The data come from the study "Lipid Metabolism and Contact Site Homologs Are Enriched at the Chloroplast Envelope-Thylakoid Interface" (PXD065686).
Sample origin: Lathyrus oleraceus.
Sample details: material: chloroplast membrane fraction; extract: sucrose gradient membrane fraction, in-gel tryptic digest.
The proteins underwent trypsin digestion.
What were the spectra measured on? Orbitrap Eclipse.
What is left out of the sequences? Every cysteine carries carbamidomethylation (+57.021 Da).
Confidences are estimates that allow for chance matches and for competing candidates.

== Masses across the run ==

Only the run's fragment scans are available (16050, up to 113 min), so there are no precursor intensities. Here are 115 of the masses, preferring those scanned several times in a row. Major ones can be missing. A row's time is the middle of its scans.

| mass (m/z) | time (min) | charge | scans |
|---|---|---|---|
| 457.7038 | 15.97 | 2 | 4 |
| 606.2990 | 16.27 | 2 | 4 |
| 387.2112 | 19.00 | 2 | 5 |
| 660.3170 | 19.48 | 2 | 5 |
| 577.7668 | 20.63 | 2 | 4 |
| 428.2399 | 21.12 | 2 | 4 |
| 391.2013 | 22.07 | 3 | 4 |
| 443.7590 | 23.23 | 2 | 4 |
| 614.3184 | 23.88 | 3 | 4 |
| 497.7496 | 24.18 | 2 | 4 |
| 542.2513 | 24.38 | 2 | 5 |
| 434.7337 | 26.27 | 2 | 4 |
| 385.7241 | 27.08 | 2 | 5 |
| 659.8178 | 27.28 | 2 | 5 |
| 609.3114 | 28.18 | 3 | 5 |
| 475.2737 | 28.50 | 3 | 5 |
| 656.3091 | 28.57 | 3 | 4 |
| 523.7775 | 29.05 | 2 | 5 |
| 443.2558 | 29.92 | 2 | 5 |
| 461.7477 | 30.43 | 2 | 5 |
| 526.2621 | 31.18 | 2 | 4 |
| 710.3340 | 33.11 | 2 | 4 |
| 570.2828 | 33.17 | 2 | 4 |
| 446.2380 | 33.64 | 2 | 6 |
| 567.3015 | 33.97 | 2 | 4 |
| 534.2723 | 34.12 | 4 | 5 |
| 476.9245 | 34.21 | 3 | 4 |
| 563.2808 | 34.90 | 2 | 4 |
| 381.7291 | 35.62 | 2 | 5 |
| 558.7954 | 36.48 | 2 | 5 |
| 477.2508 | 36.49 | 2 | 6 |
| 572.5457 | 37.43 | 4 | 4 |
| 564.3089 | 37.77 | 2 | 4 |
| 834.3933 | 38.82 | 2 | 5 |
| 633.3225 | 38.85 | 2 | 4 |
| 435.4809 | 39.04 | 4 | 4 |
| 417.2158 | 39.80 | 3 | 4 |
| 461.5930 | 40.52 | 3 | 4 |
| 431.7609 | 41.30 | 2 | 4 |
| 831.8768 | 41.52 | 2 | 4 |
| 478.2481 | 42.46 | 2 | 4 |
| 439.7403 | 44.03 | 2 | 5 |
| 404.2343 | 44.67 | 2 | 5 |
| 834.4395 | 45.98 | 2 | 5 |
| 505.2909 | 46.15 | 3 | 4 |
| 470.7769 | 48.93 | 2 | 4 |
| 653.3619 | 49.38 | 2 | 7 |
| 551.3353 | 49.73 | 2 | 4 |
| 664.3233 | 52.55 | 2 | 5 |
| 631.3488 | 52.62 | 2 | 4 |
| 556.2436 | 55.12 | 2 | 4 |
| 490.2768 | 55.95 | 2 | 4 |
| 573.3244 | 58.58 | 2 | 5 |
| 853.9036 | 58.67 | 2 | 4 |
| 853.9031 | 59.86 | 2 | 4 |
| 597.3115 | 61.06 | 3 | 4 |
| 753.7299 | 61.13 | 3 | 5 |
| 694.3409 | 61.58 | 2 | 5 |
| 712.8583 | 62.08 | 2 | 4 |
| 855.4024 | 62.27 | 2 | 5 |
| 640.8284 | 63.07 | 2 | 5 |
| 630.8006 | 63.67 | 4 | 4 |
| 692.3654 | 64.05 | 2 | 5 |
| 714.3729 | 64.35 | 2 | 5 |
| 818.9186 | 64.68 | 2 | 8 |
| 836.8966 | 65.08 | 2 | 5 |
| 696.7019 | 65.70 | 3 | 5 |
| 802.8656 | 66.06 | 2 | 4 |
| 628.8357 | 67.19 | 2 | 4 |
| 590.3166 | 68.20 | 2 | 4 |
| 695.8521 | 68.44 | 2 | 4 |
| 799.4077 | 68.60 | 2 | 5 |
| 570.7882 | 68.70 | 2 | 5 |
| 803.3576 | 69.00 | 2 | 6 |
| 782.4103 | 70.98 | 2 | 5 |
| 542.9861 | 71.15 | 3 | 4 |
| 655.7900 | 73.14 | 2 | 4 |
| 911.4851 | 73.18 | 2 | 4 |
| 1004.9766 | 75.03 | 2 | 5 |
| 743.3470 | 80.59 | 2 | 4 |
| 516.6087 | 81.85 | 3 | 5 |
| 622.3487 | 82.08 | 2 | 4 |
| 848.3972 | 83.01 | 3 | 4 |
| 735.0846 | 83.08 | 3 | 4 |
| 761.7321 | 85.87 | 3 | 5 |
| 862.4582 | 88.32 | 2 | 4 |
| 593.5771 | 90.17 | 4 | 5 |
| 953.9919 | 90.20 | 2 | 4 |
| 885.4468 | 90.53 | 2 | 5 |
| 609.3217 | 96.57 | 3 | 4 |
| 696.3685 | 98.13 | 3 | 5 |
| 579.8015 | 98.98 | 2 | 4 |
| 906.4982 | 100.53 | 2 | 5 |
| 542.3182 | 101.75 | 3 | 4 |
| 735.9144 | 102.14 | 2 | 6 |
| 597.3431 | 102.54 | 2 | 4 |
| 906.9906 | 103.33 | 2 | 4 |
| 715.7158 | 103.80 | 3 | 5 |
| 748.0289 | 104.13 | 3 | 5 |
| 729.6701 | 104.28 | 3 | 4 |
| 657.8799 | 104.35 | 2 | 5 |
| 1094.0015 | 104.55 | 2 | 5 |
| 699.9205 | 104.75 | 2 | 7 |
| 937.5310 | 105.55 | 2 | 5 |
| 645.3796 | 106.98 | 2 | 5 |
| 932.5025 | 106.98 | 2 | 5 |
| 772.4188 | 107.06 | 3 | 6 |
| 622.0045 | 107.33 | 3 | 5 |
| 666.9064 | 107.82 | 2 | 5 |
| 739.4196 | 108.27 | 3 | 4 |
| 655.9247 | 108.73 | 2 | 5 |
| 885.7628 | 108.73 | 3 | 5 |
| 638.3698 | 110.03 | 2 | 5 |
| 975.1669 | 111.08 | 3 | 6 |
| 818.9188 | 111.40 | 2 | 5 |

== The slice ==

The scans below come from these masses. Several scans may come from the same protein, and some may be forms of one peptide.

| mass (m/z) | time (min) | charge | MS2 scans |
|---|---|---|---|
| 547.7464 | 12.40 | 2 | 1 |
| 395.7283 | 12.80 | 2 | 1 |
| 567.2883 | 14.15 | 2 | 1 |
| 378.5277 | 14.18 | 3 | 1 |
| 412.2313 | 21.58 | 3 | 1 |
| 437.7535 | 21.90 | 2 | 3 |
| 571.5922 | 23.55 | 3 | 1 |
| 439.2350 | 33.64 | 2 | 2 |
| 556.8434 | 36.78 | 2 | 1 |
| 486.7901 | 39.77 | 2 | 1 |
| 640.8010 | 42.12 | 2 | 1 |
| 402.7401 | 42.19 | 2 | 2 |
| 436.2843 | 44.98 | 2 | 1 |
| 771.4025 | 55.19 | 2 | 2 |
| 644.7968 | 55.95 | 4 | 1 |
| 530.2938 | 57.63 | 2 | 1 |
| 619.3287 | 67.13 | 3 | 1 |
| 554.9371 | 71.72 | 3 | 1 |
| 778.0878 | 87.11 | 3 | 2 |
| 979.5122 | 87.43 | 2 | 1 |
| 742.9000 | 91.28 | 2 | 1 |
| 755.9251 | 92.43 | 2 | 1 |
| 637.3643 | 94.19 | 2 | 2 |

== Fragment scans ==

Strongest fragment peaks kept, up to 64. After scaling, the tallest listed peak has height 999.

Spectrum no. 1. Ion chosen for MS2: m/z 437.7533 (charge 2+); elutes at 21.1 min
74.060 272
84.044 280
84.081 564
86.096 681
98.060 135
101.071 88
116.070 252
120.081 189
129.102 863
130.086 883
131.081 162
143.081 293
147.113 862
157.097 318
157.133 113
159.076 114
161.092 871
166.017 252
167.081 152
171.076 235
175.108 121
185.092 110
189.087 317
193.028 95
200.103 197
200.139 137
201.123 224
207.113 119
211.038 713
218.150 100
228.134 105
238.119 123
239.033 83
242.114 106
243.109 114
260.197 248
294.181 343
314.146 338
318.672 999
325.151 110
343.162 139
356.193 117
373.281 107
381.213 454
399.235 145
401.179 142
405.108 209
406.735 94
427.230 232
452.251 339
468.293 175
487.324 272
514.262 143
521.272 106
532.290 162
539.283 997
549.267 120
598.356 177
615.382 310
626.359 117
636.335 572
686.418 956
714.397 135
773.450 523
First choice: TSAQNILK
Posterior probability: 0.99
Peak labels: 147.113 -> y1; 260.197 -> y2; 373.281 -> y3; 487.324 -> y4; 615.382 -> y5; 686.418 -> y6; 773.450 -> y7; 189.087 -> b2; 129.102 -> y1-H2O; 130.086 -> y1-NH3; 598.356 -> y5-NH3; 171.076 -> b2-H2O; 242.114 -> b3-H2O; 74.060 -> a1; 161.092 -> a2; 314.146 -> internal-AQN; 356.193 -> internal-QNI; 401.179 -> internal-SAQN; 427.230 -> internal-AQNI; 84.044 -> immonium Q-NH3; 84.081 -> immonium K-NH3; 86.096 -> immonium L/I; 101.071 -> immonium Q

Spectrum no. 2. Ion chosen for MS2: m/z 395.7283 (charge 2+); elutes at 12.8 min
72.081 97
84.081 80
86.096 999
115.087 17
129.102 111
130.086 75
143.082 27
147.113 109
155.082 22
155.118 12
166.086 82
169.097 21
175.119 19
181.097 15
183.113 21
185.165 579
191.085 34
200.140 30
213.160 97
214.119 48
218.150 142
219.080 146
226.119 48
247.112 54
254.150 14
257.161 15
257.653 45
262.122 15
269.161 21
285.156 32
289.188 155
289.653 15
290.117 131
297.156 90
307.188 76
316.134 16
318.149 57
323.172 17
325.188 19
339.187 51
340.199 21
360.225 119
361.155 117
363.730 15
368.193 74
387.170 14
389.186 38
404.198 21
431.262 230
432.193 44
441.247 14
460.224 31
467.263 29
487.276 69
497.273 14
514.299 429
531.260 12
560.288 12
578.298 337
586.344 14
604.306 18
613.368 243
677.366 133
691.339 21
First choice: IVM[Oxidation]AAAAK
Posterior probability: 0.99
Peak labels: 147.113 -> y1; 218.150 -> y2; 289.188 -> y3; 360.225 -> y4; 431.262 -> y5; 578.298 -> y6; 289.653 -> y6 2+; 677.366 -> y7; 339.187 -> y7 2+; 213.160 -> b2; 129.102 -> y1-H2O; 130.086 -> y1-NH3; 200.140 -> y2-H2O; 514.299 -> y6-CH4SO; 257.653 -> y6-CH4SO 2+; 613.368 -> y7-CH4SO; 307.188 -> y7-CH4SO 2+; 185.165 -> a2; 363.730 -> precursor-CH4SO 2+; 115.087 -> internal-AA-CO; 143.082 -> internal-AA; 191.085 -> internal-M[Oxidation]A-CO; 214.119 -> internal-AAA; 219.080 -> internal-M[Oxidation]A; 247.112 -> internal-VM[Oxidation]; 285.156 -> internal-AAAA; 290.117 -> internal-M[Oxidation]AA; 318.149 -> internal-VM[Oxidation]A; 361.155 -> internal-M[Oxidation]AAA; 389.186 -> internal-VM[Oxidation]AA; 72.081 -> immonium V; 84.081 -> immonium K-NH3; 86.096 -> immonium L/I

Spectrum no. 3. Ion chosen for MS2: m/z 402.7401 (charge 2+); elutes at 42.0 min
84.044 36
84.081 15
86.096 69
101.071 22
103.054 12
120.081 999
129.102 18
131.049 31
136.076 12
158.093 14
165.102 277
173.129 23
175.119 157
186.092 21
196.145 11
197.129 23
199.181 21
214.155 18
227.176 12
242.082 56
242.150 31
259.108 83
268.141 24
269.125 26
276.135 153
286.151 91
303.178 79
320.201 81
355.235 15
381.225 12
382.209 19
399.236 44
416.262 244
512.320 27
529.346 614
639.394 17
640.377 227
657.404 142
First choice: M[Oxidation]KLLGAR
Posterior probability: 0.65
Alternative assignments: another sequence or form 0.35
Peak labels: 175.119 -> y1; 303.178 -> y3; 416.262 -> y4; 529.346 -> y5; 276.135 -> b2; 158.093 -> y1-NH3; 286.151 -> y3-NH3; 399.236 -> y4-NH3; 512.320 -> y5-NH3; 259.108 -> b2-NH3; 199.181 -> internal-LL-CO; 227.176 -> internal-LL; 242.150 -> internal-LGA; 355.235 -> internal-LLGA; 84.081 -> immonium K-NH3; 86.096 -> immonium L/I

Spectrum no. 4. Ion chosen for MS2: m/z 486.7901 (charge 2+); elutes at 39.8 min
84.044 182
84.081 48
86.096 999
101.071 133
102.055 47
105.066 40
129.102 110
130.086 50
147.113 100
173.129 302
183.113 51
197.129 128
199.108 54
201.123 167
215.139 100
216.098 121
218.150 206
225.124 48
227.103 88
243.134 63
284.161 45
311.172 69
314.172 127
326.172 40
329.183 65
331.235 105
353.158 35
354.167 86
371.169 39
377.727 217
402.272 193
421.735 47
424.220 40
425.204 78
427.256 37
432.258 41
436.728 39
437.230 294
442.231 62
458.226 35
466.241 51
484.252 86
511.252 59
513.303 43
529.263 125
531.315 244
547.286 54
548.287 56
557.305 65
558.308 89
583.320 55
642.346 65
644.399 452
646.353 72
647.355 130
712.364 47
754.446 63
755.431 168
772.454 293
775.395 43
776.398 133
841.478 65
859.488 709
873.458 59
First choice: ISQLEAIAK
Posterior probability: 0.99
Peak labels: 147.113 -> y1; 218.150 -> y2; 331.235 -> y3; 402.272 -> y4; 531.315 -> y5; 644.399 -> y6; 772.454 -> y7; 859.488 -> y8; 201.123 -> b2; 329.183 -> b3; 642.346 -> b6; 755.431 -> b7; 129.102 -> y1-H2O; 130.086 -> y1-NH3; 513.303 -> y5-H2O; 754.446 -> y7-H2O; 377.727 -> y7-H2O 2+; 841.478 -> y8-H2O; 421.735 -> y8-NH3 2+; 183.113 -> b2-H2O; 311.172 -> b3-H2O; 173.129 -> a2; 215.139 -> internal-LE-CO; 216.098 -> internal-SQ; 225.124 -> internal-LE-H2O; 243.134 -> internal-LE; 314.172 -> internal-LEA; 427.256 -> internal-LEAI; 442.231 -> internal-QLEA; 458.226 -> internal-SQLE; 84.044 -> immonium E-H2O; 84.081 -> immonium K-NH3; 86.096 -> immonium L/I; 101.071 -> immonium Q; 102.055 -> immonium E

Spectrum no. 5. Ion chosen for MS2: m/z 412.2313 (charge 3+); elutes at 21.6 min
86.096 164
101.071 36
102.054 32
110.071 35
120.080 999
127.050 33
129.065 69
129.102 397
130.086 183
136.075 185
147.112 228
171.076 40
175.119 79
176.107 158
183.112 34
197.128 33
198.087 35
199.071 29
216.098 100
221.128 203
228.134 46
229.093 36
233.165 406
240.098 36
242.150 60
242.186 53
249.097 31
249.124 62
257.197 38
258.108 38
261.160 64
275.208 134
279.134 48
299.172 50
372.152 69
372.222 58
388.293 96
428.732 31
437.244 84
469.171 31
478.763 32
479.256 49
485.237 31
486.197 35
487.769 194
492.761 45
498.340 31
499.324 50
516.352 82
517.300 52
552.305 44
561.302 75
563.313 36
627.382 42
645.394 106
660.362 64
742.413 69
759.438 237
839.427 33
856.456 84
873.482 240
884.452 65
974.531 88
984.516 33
First choice: LFTNNEQLKK
Posterior probability: 0.99
Peak labels: 147.112 -> y1; 275.208 -> y2; 388.293 -> y3; 516.352 -> y4; 645.394 -> y5; 759.438 -> y6; 873.482 -> y7; 437.244 -> y7 2+; 974.531 -> y8; 487.769 -> y8 2+; 561.302 -> y9 2+; 261.160 -> b2; 129.102 -> y1-H2O; 130.086 -> y1-NH3; 257.197 -> y2-H2O; 498.340 -> y4-H2O; 499.324 -> y4-NH3; 627.382 -> y5-H2O; 742.413 -> y6-NH3; 856.456 -> y7-NH3; 428.732 -> y7-NH3 2+; 478.763 -> y8-H2O 2+; 479.256 -> y8-NH3 2+; 233.165 -> a2; 198.087 -> internal-TN-H2O; 216.098 -> internal-TN; 221.128 -> internal-FT-CO; 229.093 -> internal-NN; 240.098 -> internal-EQ-H2O; 242.150 -> internal-QL; 242.186 -> internal-LK; 249.124 -> internal-FT; 258.108 -> internal-EQ; 372.152 -> internal-NEQ; 485.237 -> internal-NEQL; 486.197 -> internal-NNEQ; 86.096 -> immonium L/I; 101.071 -> immonium Q; 102.054 -> immonium E; 120.080 -> immonium F

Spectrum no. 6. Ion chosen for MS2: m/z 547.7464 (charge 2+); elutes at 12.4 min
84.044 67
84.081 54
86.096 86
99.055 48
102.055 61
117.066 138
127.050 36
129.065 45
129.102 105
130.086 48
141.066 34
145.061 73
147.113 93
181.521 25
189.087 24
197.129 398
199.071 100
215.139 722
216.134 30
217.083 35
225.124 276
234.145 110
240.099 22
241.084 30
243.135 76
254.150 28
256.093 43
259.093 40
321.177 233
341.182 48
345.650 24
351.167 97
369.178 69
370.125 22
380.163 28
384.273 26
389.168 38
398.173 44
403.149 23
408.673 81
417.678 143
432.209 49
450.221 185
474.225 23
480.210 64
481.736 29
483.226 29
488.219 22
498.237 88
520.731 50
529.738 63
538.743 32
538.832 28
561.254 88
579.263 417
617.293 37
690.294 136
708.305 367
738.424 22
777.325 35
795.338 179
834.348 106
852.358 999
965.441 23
First choice: ELGSEEESSK
Posterior probability: 0.99
Peak labels: 147.113 -> y1; 234.145 -> y2; 321.177 -> y3; 450.221 -> y4; 579.263 -> y5; 708.305 -> y6; 795.338 -> y7; 398.173 -> y7 2+; 852.358 -> y8; 965.441 -> y9; 483.226 -> y9 2+; 243.135 -> b2; 129.102 -> y1-H2O; 130.086 -> y1-NH3; 216.134 -> y2-H2O; 432.209 -> y4-H2O; 561.254 -> y5-H2O; 690.294 -> y6-H2O; 345.650 -> y6-H2O 2+; 777.325 -> y7-H2O; 389.168 -> y7-H2O 2+; 834.348 -> y8-H2O; 417.678 -> y8-H2O 2+; 474.225 -> y9-H2O 2+; 225.124 -> b2-H2O; 369.178 -> b4-H2O; 102.055 -> a1; 215.139 -> a2; 538.743 -> precursor-H2O 2+; 117.066 -> internal-GS-CO; 127.050 -> internal-GS-H2O; 145.061 -> internal-GS; 189.087 -> internal-SE-CO; 199.071 -> internal-SE-H2O; 217.083 -> internal-SE; 241.084 -> internal-EE-H2O; 259.093 -> internal-EE; 403.149 -> internal-GSEE; 84.044 -> immonium E-H2O; 84.081 -> immonium K-NH3; 86.096 -> immonium L/I

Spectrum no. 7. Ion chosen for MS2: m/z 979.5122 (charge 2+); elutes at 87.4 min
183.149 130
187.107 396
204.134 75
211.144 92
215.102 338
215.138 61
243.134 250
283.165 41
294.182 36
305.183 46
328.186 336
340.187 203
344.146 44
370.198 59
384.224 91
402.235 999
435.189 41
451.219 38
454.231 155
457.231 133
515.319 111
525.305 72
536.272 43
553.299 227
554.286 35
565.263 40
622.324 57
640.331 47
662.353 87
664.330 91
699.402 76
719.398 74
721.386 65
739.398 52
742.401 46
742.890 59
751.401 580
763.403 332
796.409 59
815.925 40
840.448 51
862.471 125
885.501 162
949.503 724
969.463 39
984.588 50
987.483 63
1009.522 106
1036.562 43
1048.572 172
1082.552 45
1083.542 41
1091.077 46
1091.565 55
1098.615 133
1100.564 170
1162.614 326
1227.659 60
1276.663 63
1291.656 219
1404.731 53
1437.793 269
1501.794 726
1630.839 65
First choice: DVIEPLENVSVTM[Oxidation]IPTGK
Posterior probability: 0.99
Peak labels: 204.134 -> y2; 305.183 -> y3; 402.235 -> y4; 515.319 -> y5; 662.353 -> y6; 763.403 -> y7; 862.471 -> y8; 949.503 -> y9; 1048.572 -> y10; 1162.614 -> y11; 1291.656 -> y12; 1404.731 -> y13; 1501.794 -> y14; 751.401 -> y14 2+; 1630.839 -> y15; 815.925 -> y15 2+; 215.102 -> b2; 328.186 -> b3; 457.231 -> b4; 554.286 -> b5; 796.409 -> b7; 1009.522 -> b9; 384.224 -> y4-H2O; 699.402 -> y7-CH4SO; 885.501 -> y9-CH4SO; 1098.615 -> y11-CH4SO; 1227.659 -> y12-CH4SO; 1437.793 -> y14-CH4SO; 719.398 -> y14-CH4SO 2+; 742.401 -> y14-H2O 2+; 742.890 -> y14-NH3 2+; 536.272 -> b5-H2O; 187.107 -> a2; 183.149 -> internal-PL-CO; 211.144 -> internal-PL; 215.138 -> internal-IE-CO; 243.134 -> internal-IE; 340.187 -> internal-IEP; 435.189 -> internal-SVTM[Oxidation]; 454.231 -> internal-PLEN; 553.299 -> internal-PLENV; 640.331 -> internal-PLENVS

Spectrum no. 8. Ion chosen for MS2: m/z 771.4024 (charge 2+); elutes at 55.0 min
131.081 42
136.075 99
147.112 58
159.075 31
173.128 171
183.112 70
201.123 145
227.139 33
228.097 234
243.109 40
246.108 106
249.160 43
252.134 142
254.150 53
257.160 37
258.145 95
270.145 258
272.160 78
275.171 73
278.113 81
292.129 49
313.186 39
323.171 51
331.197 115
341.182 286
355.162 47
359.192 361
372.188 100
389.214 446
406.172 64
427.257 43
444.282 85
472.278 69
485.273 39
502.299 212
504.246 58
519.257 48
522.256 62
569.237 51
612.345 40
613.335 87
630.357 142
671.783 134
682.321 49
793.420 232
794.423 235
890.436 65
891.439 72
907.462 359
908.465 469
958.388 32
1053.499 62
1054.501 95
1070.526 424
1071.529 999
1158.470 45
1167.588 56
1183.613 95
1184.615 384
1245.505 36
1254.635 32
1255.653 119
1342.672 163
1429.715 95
First choice: ISSALYNYQINQK
Posterior probability: 0.99
Peak labels: 147.112 -> y1; 275.171 -> y2; 389.214 -> y3; 502.299 -> y4; 630.357 -> y5; 793.420 -> y6; 907.462 -> y7; 1070.526 -> y8; 1183.613 -> y9; 201.123 -> b2; 359.192 -> b4; 472.278 -> b5; 257.160 -> y2-H2O; 258.145 -> y2-NH3; 372.188 -> y3-NH3; 485.273 -> y4-NH3; 613.335 -> y5-NH3; 890.436 -> y7-NH3; 1053.499 -> y8-NH3; 183.112 -> b2-H2O; 270.145 -> b3-H2O; 341.182 -> b4-H2O; 173.128 -> a2; 331.197 -> a4; 444.282 -> a5; 131.081 -> internal-SA-CO; 159.075 -> internal-SA; 228.097 -> internal-SSA-H2O; 243.109 -> internal-NQ; 246.108 -> internal-SSA; 254.150 -> internal-SAL-H2O; 272.160 -> internal-SAL; 278.113 -> internal-YN; 292.129 -> internal-YQ; 406.172 -> internal-NYQ; 519.257 -> internal-NYQI; 569.237 -> internal-YNYQ; 136.075 -> immonium Y; 794.423 -> y6 iso1; 891.439 -> y7-NH3 iso1

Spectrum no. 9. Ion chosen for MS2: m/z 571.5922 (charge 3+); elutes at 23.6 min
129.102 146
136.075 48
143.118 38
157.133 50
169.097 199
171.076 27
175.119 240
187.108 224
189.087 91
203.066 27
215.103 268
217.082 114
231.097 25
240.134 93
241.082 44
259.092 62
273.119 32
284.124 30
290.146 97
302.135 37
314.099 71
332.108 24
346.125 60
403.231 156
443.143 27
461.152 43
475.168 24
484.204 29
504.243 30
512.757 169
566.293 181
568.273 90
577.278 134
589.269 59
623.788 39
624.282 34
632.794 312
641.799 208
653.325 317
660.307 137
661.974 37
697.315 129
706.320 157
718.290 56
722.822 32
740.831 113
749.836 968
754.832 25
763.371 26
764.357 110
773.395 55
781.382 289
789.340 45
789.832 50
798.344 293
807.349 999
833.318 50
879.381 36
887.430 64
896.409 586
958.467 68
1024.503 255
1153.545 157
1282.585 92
First choice: VDSEEEKDQSYIDR
Posterior probability: 0.99
Peak labels: 175.119 -> y1; 290.146 -> y2; 403.231 -> y3; 566.293 -> y4; 653.325 -> y5; 781.382 -> y6; 896.409 -> y7; 1024.503 -> y8; 512.757 -> y8 2+; 1153.545 -> y9; 577.278 -> y9 2+; 1282.585 -> y10; 641.799 -> y10 2+; 706.320 -> y11 2+; 749.836 -> y12 2+; 807.349 -> y13 2+; 215.103 -> b2; 302.135 -> b3; 273.119 -> y2-NH3; 763.371 -> y6-H2O; 764.357 -> y6-NH3; 879.381 -> y7-NH3; 504.243 -> y8-NH3 2+; 568.273 -> y9-H2O 2+; 632.794 -> y10-H2O 2+; 697.315 -> y11-H2O 2+; 740.831 -> y12-H2O 2+; 798.344 -> y13-H2O 2+; 284.124 -> b3-H2O; 187.108 -> a2; 189.087 -> internal-SE-CO; 203.066 -> internal-DS; 217.082 -> internal-SE; 231.097 -> internal-EE-CO; 241.082 -> internal-EE-H2O; 259.092 -> internal-EE; 314.099 -> internal-DSE-H2O; 332.108 -> internal-DSE; 346.125 -> internal-SEE; 461.152 -> internal-DSEE; 475.168 -> internal-SEEE; 136.075 -> immonium Y

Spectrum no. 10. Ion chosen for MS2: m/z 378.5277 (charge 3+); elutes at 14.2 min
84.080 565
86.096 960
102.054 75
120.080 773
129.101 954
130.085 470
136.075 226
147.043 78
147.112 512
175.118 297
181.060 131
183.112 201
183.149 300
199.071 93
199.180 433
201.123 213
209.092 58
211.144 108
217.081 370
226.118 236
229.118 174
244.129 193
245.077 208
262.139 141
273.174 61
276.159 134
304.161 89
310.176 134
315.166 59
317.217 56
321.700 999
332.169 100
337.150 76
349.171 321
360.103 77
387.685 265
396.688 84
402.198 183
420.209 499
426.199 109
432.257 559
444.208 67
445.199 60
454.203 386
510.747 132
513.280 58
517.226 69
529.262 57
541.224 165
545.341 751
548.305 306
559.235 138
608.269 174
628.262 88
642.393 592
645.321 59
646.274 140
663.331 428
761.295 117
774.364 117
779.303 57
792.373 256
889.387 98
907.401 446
First choice: LLDEDKASDK
Posterior probability: 0.99
Peak labels: 147.112 -> y1; 262.139 -> y2; 349.171 -> y3; 420.209 -> y4; 548.305 -> y5; 663.331 -> y6; 332.169 -> y6 2+; 792.373 -> y7; 396.688 -> y7 2+; 907.401 -> y8; 454.203 -> y8 2+; 510.747 -> y9 2+; 129.101 -> y1-H2O; 130.085 -> y1-NH3; 244.129 -> y2-H2O; 402.198 -> y4-H2O; 645.321 -> y6-H2O; 774.364 -> y7-H2O; 387.685 -> y7-H2O 2+; 889.387 -> y8-H2O; 445.199 -> y8-H2O 2+; 199.180 -> a2; 315.166 -> internal-DKA; 360.103 -> internal-DED; 444.208 -> internal-EDKA; 84.080 -> immonium K-NH3; 86.096 -> immonium L/I; 102.054 -> immonium E

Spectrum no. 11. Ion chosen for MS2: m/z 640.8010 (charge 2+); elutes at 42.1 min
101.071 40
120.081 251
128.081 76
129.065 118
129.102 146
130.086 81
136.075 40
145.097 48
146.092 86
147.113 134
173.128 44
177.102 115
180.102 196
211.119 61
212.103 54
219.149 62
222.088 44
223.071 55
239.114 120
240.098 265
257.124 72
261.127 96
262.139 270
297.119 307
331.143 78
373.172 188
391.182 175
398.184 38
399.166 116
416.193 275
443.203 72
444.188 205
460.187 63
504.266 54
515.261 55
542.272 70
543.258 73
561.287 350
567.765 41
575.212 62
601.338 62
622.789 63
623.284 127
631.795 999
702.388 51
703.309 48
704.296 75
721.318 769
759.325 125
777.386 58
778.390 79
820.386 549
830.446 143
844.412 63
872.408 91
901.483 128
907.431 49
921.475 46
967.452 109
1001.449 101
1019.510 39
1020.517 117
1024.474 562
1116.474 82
First choice: QQGFVCGIEDK
Posterior probability: 0.99
Peak labels: 147.113 -> y1; 262.139 -> y2; 391.182 -> y3; 504.266 -> y4; 561.287 -> y5; 721.318 -> y6; 820.386 -> y7; 967.452 -> y8; 1024.474 -> y9; 257.124 -> b2; 129.102 -> y1-H2O; 130.086 -> y1-NH3; 373.172 -> y3-H2O; 703.309 -> y6-H2O; 704.296 -> y6-NH3; 567.765 -> y10-H2O 2+; 239.114 -> b2-H2O; 240.098 -> b2-NH3; 297.119 -> b3-NH3; 443.203 -> b4-H2O; 444.188 -> b4-NH3; 542.272 -> b5-H2O; 543.258 -> b5-NH3; 759.325 -> b7-H2O; 872.408 -> b8-H2O; 1001.449 -> b9-H2O; 1116.474 -> b10-H2O; 101.071 -> a1; 631.795 -> precursor-H2O 2+; 331.143 -> internal-CGI; 460.187 -> internal-CGIE; 120.081 -> immonium F

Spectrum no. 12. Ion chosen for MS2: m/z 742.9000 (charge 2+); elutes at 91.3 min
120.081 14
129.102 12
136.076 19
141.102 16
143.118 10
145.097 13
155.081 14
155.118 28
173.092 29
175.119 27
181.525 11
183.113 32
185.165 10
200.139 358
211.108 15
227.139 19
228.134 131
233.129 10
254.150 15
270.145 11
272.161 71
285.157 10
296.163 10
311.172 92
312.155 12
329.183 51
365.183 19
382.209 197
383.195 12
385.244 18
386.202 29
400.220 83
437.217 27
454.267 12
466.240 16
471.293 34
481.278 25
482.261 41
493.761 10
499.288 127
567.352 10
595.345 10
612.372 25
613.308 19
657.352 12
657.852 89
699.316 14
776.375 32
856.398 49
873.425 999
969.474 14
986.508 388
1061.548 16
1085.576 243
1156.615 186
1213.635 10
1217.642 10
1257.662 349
First choice: NITAVIPYFGYAR
Posterior probability: 0.99
Peak labels: 175.119 -> y1; 466.240 -> y4; 613.308 -> y5; 776.375 -> y6; 873.425 -> y7; 437.217 -> y7 2+; 986.508 -> y8; 493.761 -> y8 2+; 1085.576 -> y9; 1156.615 -> y10; 1257.662 -> y11; 228.134 -> b2; 329.183 -> b3; 400.220 -> b4; 499.288 -> b5; 612.372 -> b6; 856.398 -> y7-NH3; 211.108 -> b2-NH3; 311.172 -> b3-H2O; 312.155 -> b3-NH3; 382.209 -> b4-H2O; 383.195 -> b4-NH3; 481.278 -> b5-H2O; 482.261 -> b5-NH3; 595.345 -> b6-NH3; 200.139 -> a2; 471.293 -> a5; 145.097 -> internal-TA-CO; 155.081 -> internal-TA-H2O; 173.092 -> internal-TA; 254.150 -> internal-TAV-H2O; 272.161 -> internal-TAV; 385.244 -> internal-ITAV; 699.316 -> internal-PYFGYA; 120.081 -> immonium F; 136.076 -> immonium Y

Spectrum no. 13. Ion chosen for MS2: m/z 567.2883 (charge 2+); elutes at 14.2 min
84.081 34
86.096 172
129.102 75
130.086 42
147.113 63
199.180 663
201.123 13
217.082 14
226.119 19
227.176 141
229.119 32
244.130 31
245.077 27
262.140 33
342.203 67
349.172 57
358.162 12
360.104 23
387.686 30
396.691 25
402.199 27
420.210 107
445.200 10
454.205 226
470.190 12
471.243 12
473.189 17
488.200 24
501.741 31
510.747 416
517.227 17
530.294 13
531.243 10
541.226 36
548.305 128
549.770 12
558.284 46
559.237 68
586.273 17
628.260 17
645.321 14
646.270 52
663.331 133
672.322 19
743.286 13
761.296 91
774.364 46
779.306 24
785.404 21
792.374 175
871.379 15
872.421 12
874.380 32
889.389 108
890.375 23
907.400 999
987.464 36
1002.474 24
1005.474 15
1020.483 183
Same neutral mass as scan 10, in a different charge state and at about the same time. Shared peaks include scan 10's y4, y5, y6, y7, y7 2+, y8, y8 2+ and y9 2+.
First choice: LLDEDKASDK
Posterior probability: 0.99
Peak labels: 147.113 -> y1; 262.140 -> y2; 349.172 -> y3; 420.210 -> y4; 548.305 -> y5; 663.331 -> y6; 792.374 -> y7; 396.691 -> y7 2+; 907.400 -> y8; 454.205 -> y8 2+; 1020.483 -> y9; 510.747 -> y9 2+; 227.176 -> b2; 342.203 -> b3; 471.243 -> b4; 586.273 -> b5; 785.404 -> b7; 987.464 -> b9; 129.102 -> y1-H2O; 130.086 -> y1-NH3; 244.130 -> y2-H2O; 402.199 -> y4-H2O; 530.294 -> y5-H2O; 645.321 -> y6-H2O; 774.364 -> y7-H2O; 387.686 -> y7-H2O 2+; 889.389 -> y8-H2O; 890.375 -> y8-NH3; 445.200 -> y8-H2O 2+; 1002.474 -> y9-H2O; 501.741 -> y9-H2O 2+; 199.180 -> a2; 558.284 -> precursor-H2O 2+; 201.123 -> internal-LD-CO; 217.082 -> internal-DE-CO; 229.119 -> internal-LD; 245.077 -> internal-DE; 358.162 -> internal-LDE; 360.104 -> internal-DED; 473.189 -> internal-LDED; 488.200 -> internal-DEDK; 84.081 -> immonium K-NH3; 86.096 -> immonium L/I

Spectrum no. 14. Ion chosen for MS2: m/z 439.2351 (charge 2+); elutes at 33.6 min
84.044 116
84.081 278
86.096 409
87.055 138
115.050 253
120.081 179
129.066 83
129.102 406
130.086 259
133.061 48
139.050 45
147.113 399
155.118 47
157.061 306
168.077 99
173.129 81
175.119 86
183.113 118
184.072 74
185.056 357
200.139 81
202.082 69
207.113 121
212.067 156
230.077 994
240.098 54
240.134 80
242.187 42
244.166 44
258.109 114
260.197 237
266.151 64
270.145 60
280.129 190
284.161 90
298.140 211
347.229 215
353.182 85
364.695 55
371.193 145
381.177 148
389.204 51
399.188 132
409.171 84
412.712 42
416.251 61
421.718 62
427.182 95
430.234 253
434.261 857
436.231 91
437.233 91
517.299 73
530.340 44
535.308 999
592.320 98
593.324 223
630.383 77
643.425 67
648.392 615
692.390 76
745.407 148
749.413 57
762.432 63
First choice: NISESLSK
Posterior probability: 0.35
Alternative assignments: another sequence or form 0.65
Peak labels: 147.113 -> y1; 347.229 -> y3; 434.261 -> y4; 129.102 -> y1-H2O; 130.086 -> y1-NH3; 416.251 -> y4-H2O; 745.407 -> y7-H2O; 298.140 -> b3-NH3; 427.182 -> b4-NH3; 87.055 -> a1; 200.139 -> a2; 430.234 -> precursor-H2O 2+; 84.044 -> immonium E-H2O; 84.081 -> immonium K-NH3; 86.096 -> immonium L/I

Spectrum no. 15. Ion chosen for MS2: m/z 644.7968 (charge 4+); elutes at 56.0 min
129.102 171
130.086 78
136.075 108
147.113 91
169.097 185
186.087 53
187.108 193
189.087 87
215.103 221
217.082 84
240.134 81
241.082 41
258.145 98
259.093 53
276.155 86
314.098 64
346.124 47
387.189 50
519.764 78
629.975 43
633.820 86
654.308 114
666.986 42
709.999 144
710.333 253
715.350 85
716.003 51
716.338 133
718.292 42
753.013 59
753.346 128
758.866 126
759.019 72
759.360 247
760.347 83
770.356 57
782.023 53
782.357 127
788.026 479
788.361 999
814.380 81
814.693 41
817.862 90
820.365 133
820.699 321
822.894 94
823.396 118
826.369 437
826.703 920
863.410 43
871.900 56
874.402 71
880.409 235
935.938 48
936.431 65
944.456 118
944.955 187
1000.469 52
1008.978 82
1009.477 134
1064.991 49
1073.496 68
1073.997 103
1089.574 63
Relative to scan 9, this peptide measures about 863.40 Da heavier. Shared peaks include that scan's b2. Shifted by that mass, divided by the ion's charge: that scan's y8 2+ to 944.456 (y15 2+ here), y9 2+ to 1008.978 (y16 2+ here), y10 2+ to 1073.496 (y17 2+ here).
First choice: VDSEEEKDQSYIDRLDSYQEK
Posterior probability: 0.99
Peak labels: 147.113 -> y1; 276.155 -> y2; 654.308 -> y5; 519.764 -> y8 2+; 633.820 -> y10 2+; 715.350 -> y11 2+; 758.866 -> y12 2+; 822.894 -> y13 2+; 880.409 -> y14 2+; 944.456 -> y15 2+; 629.975 -> y15 3+; 1008.978 -> y16 2+; 1073.496 -> y17 2+; 716.003 -> y17 3+; 759.019 -> y18 3+; 788.026 -> y19 3+; 826.369 -> y20 3+; 215.103 -> b2; 129.102 -> y1-H2O; 130.086 -> y1-NH3; 258.145 -> y2-H2O; 387.189 -> y3-NH3; 814.380 -> y13-NH3 2+; 871.900 -> y14-NH3 2+; 935.938 -> y15-NH3 2+; 1000.469 -> y16-NH3 2+; 1064.991 -> y17-NH3 2+; 187.108 -> a2; 346.124 -> internal-SEE; 136.075 -> immonium Y; 788.361 -> y19 3+ iso1; 823.396 -> y13 2+ iso1; 826.703 -> y20 3+ iso1; 944.955 -> y15 2+ iso1; 1009.477 -> y16 2+ iso1; 1073.997 -> y17 2+ iso1

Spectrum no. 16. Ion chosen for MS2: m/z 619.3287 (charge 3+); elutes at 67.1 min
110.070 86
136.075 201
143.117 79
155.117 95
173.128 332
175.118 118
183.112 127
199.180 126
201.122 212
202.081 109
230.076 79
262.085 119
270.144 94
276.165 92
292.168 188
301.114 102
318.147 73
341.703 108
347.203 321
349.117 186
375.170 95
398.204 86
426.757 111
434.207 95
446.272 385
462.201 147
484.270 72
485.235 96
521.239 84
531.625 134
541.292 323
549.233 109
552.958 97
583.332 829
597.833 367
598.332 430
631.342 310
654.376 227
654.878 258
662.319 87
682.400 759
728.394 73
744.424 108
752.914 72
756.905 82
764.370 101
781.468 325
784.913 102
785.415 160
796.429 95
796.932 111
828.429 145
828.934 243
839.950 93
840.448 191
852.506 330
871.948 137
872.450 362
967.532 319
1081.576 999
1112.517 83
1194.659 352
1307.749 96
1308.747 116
First choice: ISSGGM[Oxidation]LINDAVVHVATR
Posterior probability: 0.99
Peak labels: 175.118 -> y1; 276.165 -> y2; 347.203 -> y3; 446.272 -> y4; 583.332 -> y5; 292.168 -> y5 2+; 682.400 -> y6; 341.703 -> y6 2+; 781.468 -> y7; 852.506 -> y8; 426.757 -> y8 2+; 967.532 -> y9; 484.270 -> y9 2+; 1081.576 -> y10; 541.292 -> y10 2+; 1194.659 -> y11; 597.833 -> y11 2+; 1307.749 -> y12; 654.376 -> y12 2+; 784.913 -> y15 2+; 828.429 -> y16 2+; 871.948 -> y17 2+; 201.122 -> b2; 549.233 -> b6; 662.319 -> b7; 752.914 -> y15-CH4SO 2+; 796.429 -> y16-CH4SO 2+; 839.950 -> y17-CH4SO 2+; 183.112 -> b2-H2O; 270.144 -> b3-H2O; 485.235 -> b6-CH4SO; 173.128 -> a2; 521.239 -> a6; 202.081 -> internal-SGG; 230.076 -> internal-ND; 262.085 -> internal-GGM[Oxidation]; 301.114 -> internal-NDA; 318.147 -> internal-GM[Oxidation]L; 349.117 -> internal-SGGM[Oxidation]; 375.170 -> internal-GGM[Oxidation]L; 110.070 -> immonium H; 598.332 -> y11 2+ iso1; 654.878 -> y12 2+ iso1; 785.415 -> y15 2+ iso1; 796.932 -> y16-CH4SO 2+ iso1; 828.934 -> y16 2+ iso1; 1308.747 -> y12 iso1

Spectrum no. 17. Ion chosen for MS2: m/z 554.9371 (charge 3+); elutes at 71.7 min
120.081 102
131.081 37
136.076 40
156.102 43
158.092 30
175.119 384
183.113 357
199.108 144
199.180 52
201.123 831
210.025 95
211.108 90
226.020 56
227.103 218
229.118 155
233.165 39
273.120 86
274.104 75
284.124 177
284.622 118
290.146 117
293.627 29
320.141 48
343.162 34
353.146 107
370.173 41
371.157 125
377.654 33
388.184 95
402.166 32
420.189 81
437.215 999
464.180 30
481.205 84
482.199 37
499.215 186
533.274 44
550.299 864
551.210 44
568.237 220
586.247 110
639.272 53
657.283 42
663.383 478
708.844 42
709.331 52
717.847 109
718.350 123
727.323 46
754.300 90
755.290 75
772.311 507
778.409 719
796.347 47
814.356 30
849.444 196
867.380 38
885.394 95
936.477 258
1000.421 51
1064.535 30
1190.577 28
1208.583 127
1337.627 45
First choice: EVPEGSQSADLLFDR
Posterior probability: 0.99
Peak labels: 175.119 -> y1; 290.146 -> y2; 437.215 -> y3; 550.299 -> y4; 663.383 -> y5; 778.409 -> y6; 849.444 -> y7; 936.477 -> y8; 1064.535 -> y9; 1208.583 -> y11; 1337.627 -> y12; 717.847 -> y13 2+; 229.118 -> b2; 727.323 -> b7; 814.356 -> b8; 885.394 -> b9; 1000.421 -> b10; 158.092 -> y1-NH3; 273.120 -> y2-NH3; 420.189 -> y3-NH3; 533.274 -> y4-NH3; 1190.577 -> y11-H2O; 708.844 -> y13-H2O 2+; 709.331 -> y13-NH3 2+; 211.108 -> b2-H2O; 796.347 -> b8-H2O; 867.380 -> b9-H2O; 201.123 -> a2; 199.108 -> internal-PE-CO; 227.103 -> internal-PE; 274.104 -> internal-EGS; 284.124 -> internal-PEG; 371.157 -> internal-PEGS; 499.215 -> internal-PEGSQ; 586.247 -> internal-PEGSQS; 120.081 -> immonium F; 718.350 -> y13 2+ iso1

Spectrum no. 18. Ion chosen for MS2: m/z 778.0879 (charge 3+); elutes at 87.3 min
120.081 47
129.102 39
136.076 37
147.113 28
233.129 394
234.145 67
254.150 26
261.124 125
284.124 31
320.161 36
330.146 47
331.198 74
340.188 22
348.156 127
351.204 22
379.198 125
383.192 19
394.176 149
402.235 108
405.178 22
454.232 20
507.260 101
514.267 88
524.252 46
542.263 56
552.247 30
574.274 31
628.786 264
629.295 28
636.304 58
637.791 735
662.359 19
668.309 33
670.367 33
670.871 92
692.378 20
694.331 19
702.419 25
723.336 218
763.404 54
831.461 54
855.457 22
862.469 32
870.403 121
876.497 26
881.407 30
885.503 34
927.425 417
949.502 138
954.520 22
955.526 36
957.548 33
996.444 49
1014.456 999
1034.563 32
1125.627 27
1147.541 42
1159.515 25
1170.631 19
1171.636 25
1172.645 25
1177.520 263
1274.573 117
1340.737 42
Relative to scan 7, the neutral mass is about 374.23 Da heavier. Recurring here: scan 7's y4, y6, y7, y8 and y9. Shifted by that mass: scan 7's b3 to 702.419 (b6 here), b4 to 831.461 (b7 here), b7 to 1170.631 (b10 here).
First choice: VFKDVIEPLENVSVTM[Oxidation]IPTGK
Posterior probability: 0.90
Peak labels: 147.113 -> y1; 402.235 -> y4; 662.359 -> y6; 763.404 -> y7; 862.469 -> y8; 949.502 -> y9; 702.419 -> b6; 831.461 -> b7; 1170.631 -> b10; 692.378 -> b12 2+; 129.102 -> y1-H2O; 885.503 -> y9-CH4SO; 1340.737 -> y13-CH4SO; 1034.563 -> y19-H2O 2+; 120.081 -> immonium F; 1171.636 -> b10 iso1; 1172.645 -> b10 iso2

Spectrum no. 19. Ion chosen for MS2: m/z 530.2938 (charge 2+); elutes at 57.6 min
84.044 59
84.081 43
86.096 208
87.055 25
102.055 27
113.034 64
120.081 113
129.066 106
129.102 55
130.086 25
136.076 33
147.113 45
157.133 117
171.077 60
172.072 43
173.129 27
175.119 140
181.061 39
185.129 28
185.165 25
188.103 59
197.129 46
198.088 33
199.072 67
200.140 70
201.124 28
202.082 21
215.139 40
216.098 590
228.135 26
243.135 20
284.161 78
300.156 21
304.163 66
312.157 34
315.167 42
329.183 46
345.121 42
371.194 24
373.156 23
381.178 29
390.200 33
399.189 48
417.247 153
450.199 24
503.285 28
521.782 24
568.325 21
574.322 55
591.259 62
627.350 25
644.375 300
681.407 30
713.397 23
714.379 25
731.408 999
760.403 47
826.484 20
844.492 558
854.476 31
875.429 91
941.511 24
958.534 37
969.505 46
First choice: TNISNLLER
Posterior probability: 0.99
Peak labels: 175.119 -> y1; 304.163 -> y2; 417.247 -> y3; 644.375 -> y5; 731.408 -> y6; 844.492 -> y7; 958.534 -> y8; 216.098 -> b2; 329.183 -> b3; 627.350 -> y5-NH3; 713.397 -> y6-H2O; 714.379 -> y6-NH3; 826.484 -> y7-H2O; 941.511 -> y8-NH3; 198.088 -> b2-H2O; 199.072 -> b2-NH3; 312.157 -> b3-NH3; 399.189 -> b4-NH3; 188.103 -> a2; 521.782 -> precursor-NH3 2+; 173.129 -> internal-IS-CO; 200.140 -> internal-NI-CO; 201.124 -> internal-IS; 202.082 -> internal-SN; 215.139 -> internal-LE-CO; 228.135 -> internal-NI; 243.135 -> internal-LE; 315.167 -> internal-NIS; 84.044 -> immonium E-H2O; 86.096 -> immonium L/I; 87.055 -> immonium N; 102.055 -> immonium E
Apparently also in the isolation window: ALDWAINEK [z=2] - 147.113 -> y1; 185.129 -> b2; 300.156 -> b3; 390.200 -> y3; 503.285 -> y4; 574.322 -> y5; 760.403 -> y6; 875.429 -> y7

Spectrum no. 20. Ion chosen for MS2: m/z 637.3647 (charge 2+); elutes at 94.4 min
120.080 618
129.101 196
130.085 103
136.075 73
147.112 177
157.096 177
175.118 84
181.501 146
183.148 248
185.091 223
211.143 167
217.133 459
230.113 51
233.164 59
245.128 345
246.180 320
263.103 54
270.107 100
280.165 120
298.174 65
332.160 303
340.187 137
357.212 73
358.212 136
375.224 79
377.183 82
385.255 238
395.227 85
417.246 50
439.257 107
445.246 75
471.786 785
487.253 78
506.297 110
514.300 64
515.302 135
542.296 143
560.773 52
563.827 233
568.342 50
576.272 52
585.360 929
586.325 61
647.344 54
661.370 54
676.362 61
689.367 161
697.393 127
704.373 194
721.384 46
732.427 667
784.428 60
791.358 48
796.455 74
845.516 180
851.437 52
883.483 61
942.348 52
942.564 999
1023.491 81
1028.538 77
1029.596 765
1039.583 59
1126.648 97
First choice: FPSPLFPIEVK
Posterior probability: 0.99
Peak labels: 147.112 -> y1; 246.180 -> y2; 375.224 -> y3; 585.360 -> y5; 732.427 -> y6; 845.516 -> y7; 942.564 -> y8; 471.786 -> y8 2+; 1029.596 -> y9; 515.302 -> y9 2+; 1126.648 -> y10; 563.827 -> y10 2+; 245.128 -> b2; 332.160 -> b3; 542.296 -> b5; 689.367 -> b6; 1028.538 -> b9; 129.101 -> y1-H2O; 130.085 -> y1-NH3; 357.212 -> y3-H2O; 506.297 -> y9-H2O 2+; 217.133 -> a2; 514.300 -> a5; 661.370 -> a6; 157.096 -> internal-PS-CO; 183.148 -> internal-PL-CO; 185.091 -> internal-PS; 211.143 -> internal-PL; 280.165 -> internal-SPL-H2O; 298.174 -> internal-SPL; 340.187 -> internal-PIE; 358.212 -> internal-PLF; 395.227 -> internal-PSPL; 439.257 -> internal-PIEV; 445.246 -> internal-SPLF; 487.253 -> internal-FPIE; 697.393 -> internal-PLFPIE; 120.080 -> immonium F

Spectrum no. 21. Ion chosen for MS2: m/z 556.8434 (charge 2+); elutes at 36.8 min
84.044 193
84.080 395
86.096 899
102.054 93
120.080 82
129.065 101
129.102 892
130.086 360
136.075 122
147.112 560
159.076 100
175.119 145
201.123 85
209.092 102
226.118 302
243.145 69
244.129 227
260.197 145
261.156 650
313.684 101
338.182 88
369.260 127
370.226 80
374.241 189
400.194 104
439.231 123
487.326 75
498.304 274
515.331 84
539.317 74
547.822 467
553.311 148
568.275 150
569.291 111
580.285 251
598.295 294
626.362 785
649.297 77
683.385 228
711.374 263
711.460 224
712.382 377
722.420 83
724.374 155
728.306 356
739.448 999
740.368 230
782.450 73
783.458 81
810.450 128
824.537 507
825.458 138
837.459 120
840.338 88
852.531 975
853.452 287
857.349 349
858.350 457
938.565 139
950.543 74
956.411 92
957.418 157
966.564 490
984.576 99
First choice: RVIEQLLNK
Posterior probability: 0.99
Peak labels: 147.112 -> y1; 261.156 -> y2; 374.241 -> y3; 487.326 -> y4; 369.260 -> b3; 498.304 -> b4; 626.362 -> b5; 313.684 -> b5 2+; 739.448 -> b6; 370.226 -> b6 2+; 852.531 -> b7; 966.564 -> b8; 129.102 -> y1-H2O; 130.086 -> y1-NH3; 243.145 -> y2-H2O; 244.129 -> y2-NH3; 938.565 -> y8-H2O; 722.420 -> b6-NH3; 824.537 -> a7; 84.044 -> immonium E-H2O; 84.080 -> immonium K-NH3; 86.096 -> immonium L/I; 102.054 -> immonium E

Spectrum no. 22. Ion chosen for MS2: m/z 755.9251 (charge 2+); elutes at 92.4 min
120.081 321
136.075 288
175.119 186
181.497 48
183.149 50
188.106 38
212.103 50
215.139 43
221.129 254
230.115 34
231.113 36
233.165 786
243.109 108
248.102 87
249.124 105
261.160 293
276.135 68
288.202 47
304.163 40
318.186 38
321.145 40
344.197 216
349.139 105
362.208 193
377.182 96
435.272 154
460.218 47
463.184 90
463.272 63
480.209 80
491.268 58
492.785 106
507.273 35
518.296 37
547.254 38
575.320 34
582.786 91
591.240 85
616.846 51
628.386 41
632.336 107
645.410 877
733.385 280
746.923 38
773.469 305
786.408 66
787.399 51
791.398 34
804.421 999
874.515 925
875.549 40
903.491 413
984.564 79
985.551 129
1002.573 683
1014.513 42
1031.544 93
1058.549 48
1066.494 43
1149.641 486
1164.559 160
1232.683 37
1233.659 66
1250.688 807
First choice: FITFQTQPIFIR
Posterior probability: 0.99
Peak labels: 175.119 -> y1; 288.202 -> y2; 435.272 -> y3; 645.410 -> y5; 773.469 -> y6; 874.515 -> y7; 1002.573 -> y8; 1149.641 -> y9; 575.320 -> y9 2+; 1250.688 -> y10; 261.160 -> b2; 362.208 -> b3; 628.386 -> y5-NH3; 984.564 -> y8-H2O; 985.551 -> y8-NH3; 492.785 -> y8-H2O 2+; 1232.683 -> y10-H2O; 1233.659 -> y10-NH3; 616.846 -> y10-H2O 2+; 344.197 -> b3-H2O; 491.268 -> b4-H2O; 233.165 -> a2; 746.923 -> precursor-H2O 2+; 212.103 -> internal-QT-H2O; 215.139 -> internal-IT; 221.129 -> internal-TF-CO; 230.115 -> internal-QT; 231.113 -> internal-TF-H2O; 249.124 -> internal-TF; 276.135 -> internal-FQ; 377.182 -> internal-TFQ; 120.081 -> immonium F

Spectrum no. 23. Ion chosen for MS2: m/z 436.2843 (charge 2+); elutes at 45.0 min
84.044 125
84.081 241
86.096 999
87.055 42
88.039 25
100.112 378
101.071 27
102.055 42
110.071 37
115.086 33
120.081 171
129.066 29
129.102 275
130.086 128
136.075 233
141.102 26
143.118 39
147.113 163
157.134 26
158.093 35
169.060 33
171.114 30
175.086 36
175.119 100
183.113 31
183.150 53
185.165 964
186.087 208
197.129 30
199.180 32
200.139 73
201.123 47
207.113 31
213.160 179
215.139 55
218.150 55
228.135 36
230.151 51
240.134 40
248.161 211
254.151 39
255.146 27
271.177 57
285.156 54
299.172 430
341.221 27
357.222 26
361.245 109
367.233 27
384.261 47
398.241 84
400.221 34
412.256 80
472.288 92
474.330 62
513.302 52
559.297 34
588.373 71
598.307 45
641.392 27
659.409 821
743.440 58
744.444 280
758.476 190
First choice: LVANLITK
Posterior probability: 0.99
Peak labels: 147.113 -> y1; 248.161 -> y2; 361.245 -> y3; 474.330 -> y4; 588.373 -> y5; 659.409 -> y6; 758.476 -> y7; 213.160 -> b2; 398.241 -> b4; 129.102 -> y1-H2O; 130.086 -> y1-NH3; 230.151 -> y2-H2O; 641.392 -> y6-H2O; 185.165 -> a2; 143.118 -> internal-VA-CO; 158.093 -> internal-AN-CO; 171.114 -> internal-VA; 186.087 -> internal-AN; 197.129 -> internal-IT-H2O; 200.139 -> internal-NL-CO; 215.139 -> internal-IT; 228.135 -> internal-NL; 285.156 -> internal-VAN; 299.172 -> internal-ANL; 341.221 -> internal-NLI; 412.256 -> internal-ANLI; 84.081 -> immonium K-NH3; 86.096 -> immonium L/I; 87.055 -> immonium N

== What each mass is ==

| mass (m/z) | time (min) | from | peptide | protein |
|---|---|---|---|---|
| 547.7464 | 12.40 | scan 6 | ELGSEEESSK | accD |
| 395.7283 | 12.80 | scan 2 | IVM[Oxidation]AAAAK | Aldehyde dehydrogenase (A0A9D4ZSW1) |
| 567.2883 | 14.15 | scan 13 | LLDEDKASDK | Aldehyde dehydrogenase (A0A9D4ZSW1) |
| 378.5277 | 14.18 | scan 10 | LLDEDKASDK | Aldehyde dehydrogenase (A0A9D4ZSW1) |
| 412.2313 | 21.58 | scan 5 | LFTNNEQLKK | Aldehyde dehydrogenase (A0A9D4ZSW1) |
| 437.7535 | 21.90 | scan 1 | TSAQNILK | Tetrapyrrole-binding protein (A0A9D4ZYK1) |
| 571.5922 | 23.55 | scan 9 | VDSEEEKDQSYIDR | accD |
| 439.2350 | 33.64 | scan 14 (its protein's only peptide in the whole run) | NISESLSK (only a guess) | Sacsin/Nov domain-containing protein (A0A9D5B9N1), if the peptide is right (rests on one peptide) |
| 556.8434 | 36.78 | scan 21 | RVIEQLLNK | accD |
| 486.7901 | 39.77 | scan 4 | ISQLEAIAK | Aldehyde dehydrogenase (A0A9D4ZSW1) |
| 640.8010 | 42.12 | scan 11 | QQGFVCGIEDK | Peroxygenase 4 (A0A9D4W514) |
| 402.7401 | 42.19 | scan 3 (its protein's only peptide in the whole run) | M[Oxidation]KLLGAR (uncertain) | Remorin C-terminal domain-containing protein (A0A9D4VKL1), if the peptide is right (rests on one peptide) |
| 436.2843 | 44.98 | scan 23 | LVANLITK | ribose-phosphate diphosphokinase (A0A9D5AQI1) |
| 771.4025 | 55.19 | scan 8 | ISSALYNYQINQK | accD |
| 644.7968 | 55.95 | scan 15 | VDSEEEKDQSYIDRLDSYQEK | accD |
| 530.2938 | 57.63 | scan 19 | TNISNLLER | rpoC2 |
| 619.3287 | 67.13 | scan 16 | ISSGGM[Oxidation]LINDAVVHVATR | Aldehyde dehydrogenase (A0A9D4ZSW1) |
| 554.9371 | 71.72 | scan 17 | EVPEGSQSADLLFDR | accD |
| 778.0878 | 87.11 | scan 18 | VFKDVIEPLENVSVTM[Oxidation]IPTGK | PsbP C-terminal domain-containing protein (A0A9D4Y203) |
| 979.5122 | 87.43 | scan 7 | DVIEPLENVSVTM[Oxidation]IPTGK | PsbP C-terminal domain-containing protein (A0A9D4Y203) |
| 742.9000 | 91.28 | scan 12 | NITAVIPYFGYAR | ribose-phosphate diphosphokinase (A0A9D5AQI1) |
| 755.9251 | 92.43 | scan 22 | FITFQTQPIFIR | rpoC2 |
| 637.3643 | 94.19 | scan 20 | FPSPLFPIEVK | a variant or close relative of Peroxygenase 4 (A0A9D4W514) |

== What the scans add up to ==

- Scans 2, 4, 5, 10, 13 and 16: 5 peptides of Aldehyde dehydrogenase (KIW84_071226, A0A9D4ZSW1). These scans cover residues 96-104, 264-271, 367-376, 440-449 and 455-472 of its 546 residues.
- Scans 6, 8, 9, 15, 17 and 21: 6 peptides of Acetyl-coenzyme A carboxylase carboxyl transferase subunit beta, chloroplastic (accD, P18823). These scans cover residues 293-302, 328-348, 486-498 and 538-561 of its 590 residues.
- Scans 7 and 18: 2 peptides of PsbP C-terminal domain-containing protein (KIW84_035609, A0A9D4Y203). These scans cover residues 118-138 of its 239 residues.
- Scans 11 and 20: 2 peptides of Peroxygenase 4 (KIW84_061259, A0A9D4W514) or of its close relatives.
- Scans 12 and 23: 2 peptides of ribose-phosphate diphosphokinase (KIW84_042391, A0A9D5AQI1). These scans cover residues 174-186 and 201-208 of its 404 residues.
- Scans 19 and 22: 2 peptides of DNA-directed RNA polymerase subunit beta'' (rpoC2, P12227). These scans cover residues 71-82 and 304-312 of its 1163 residues.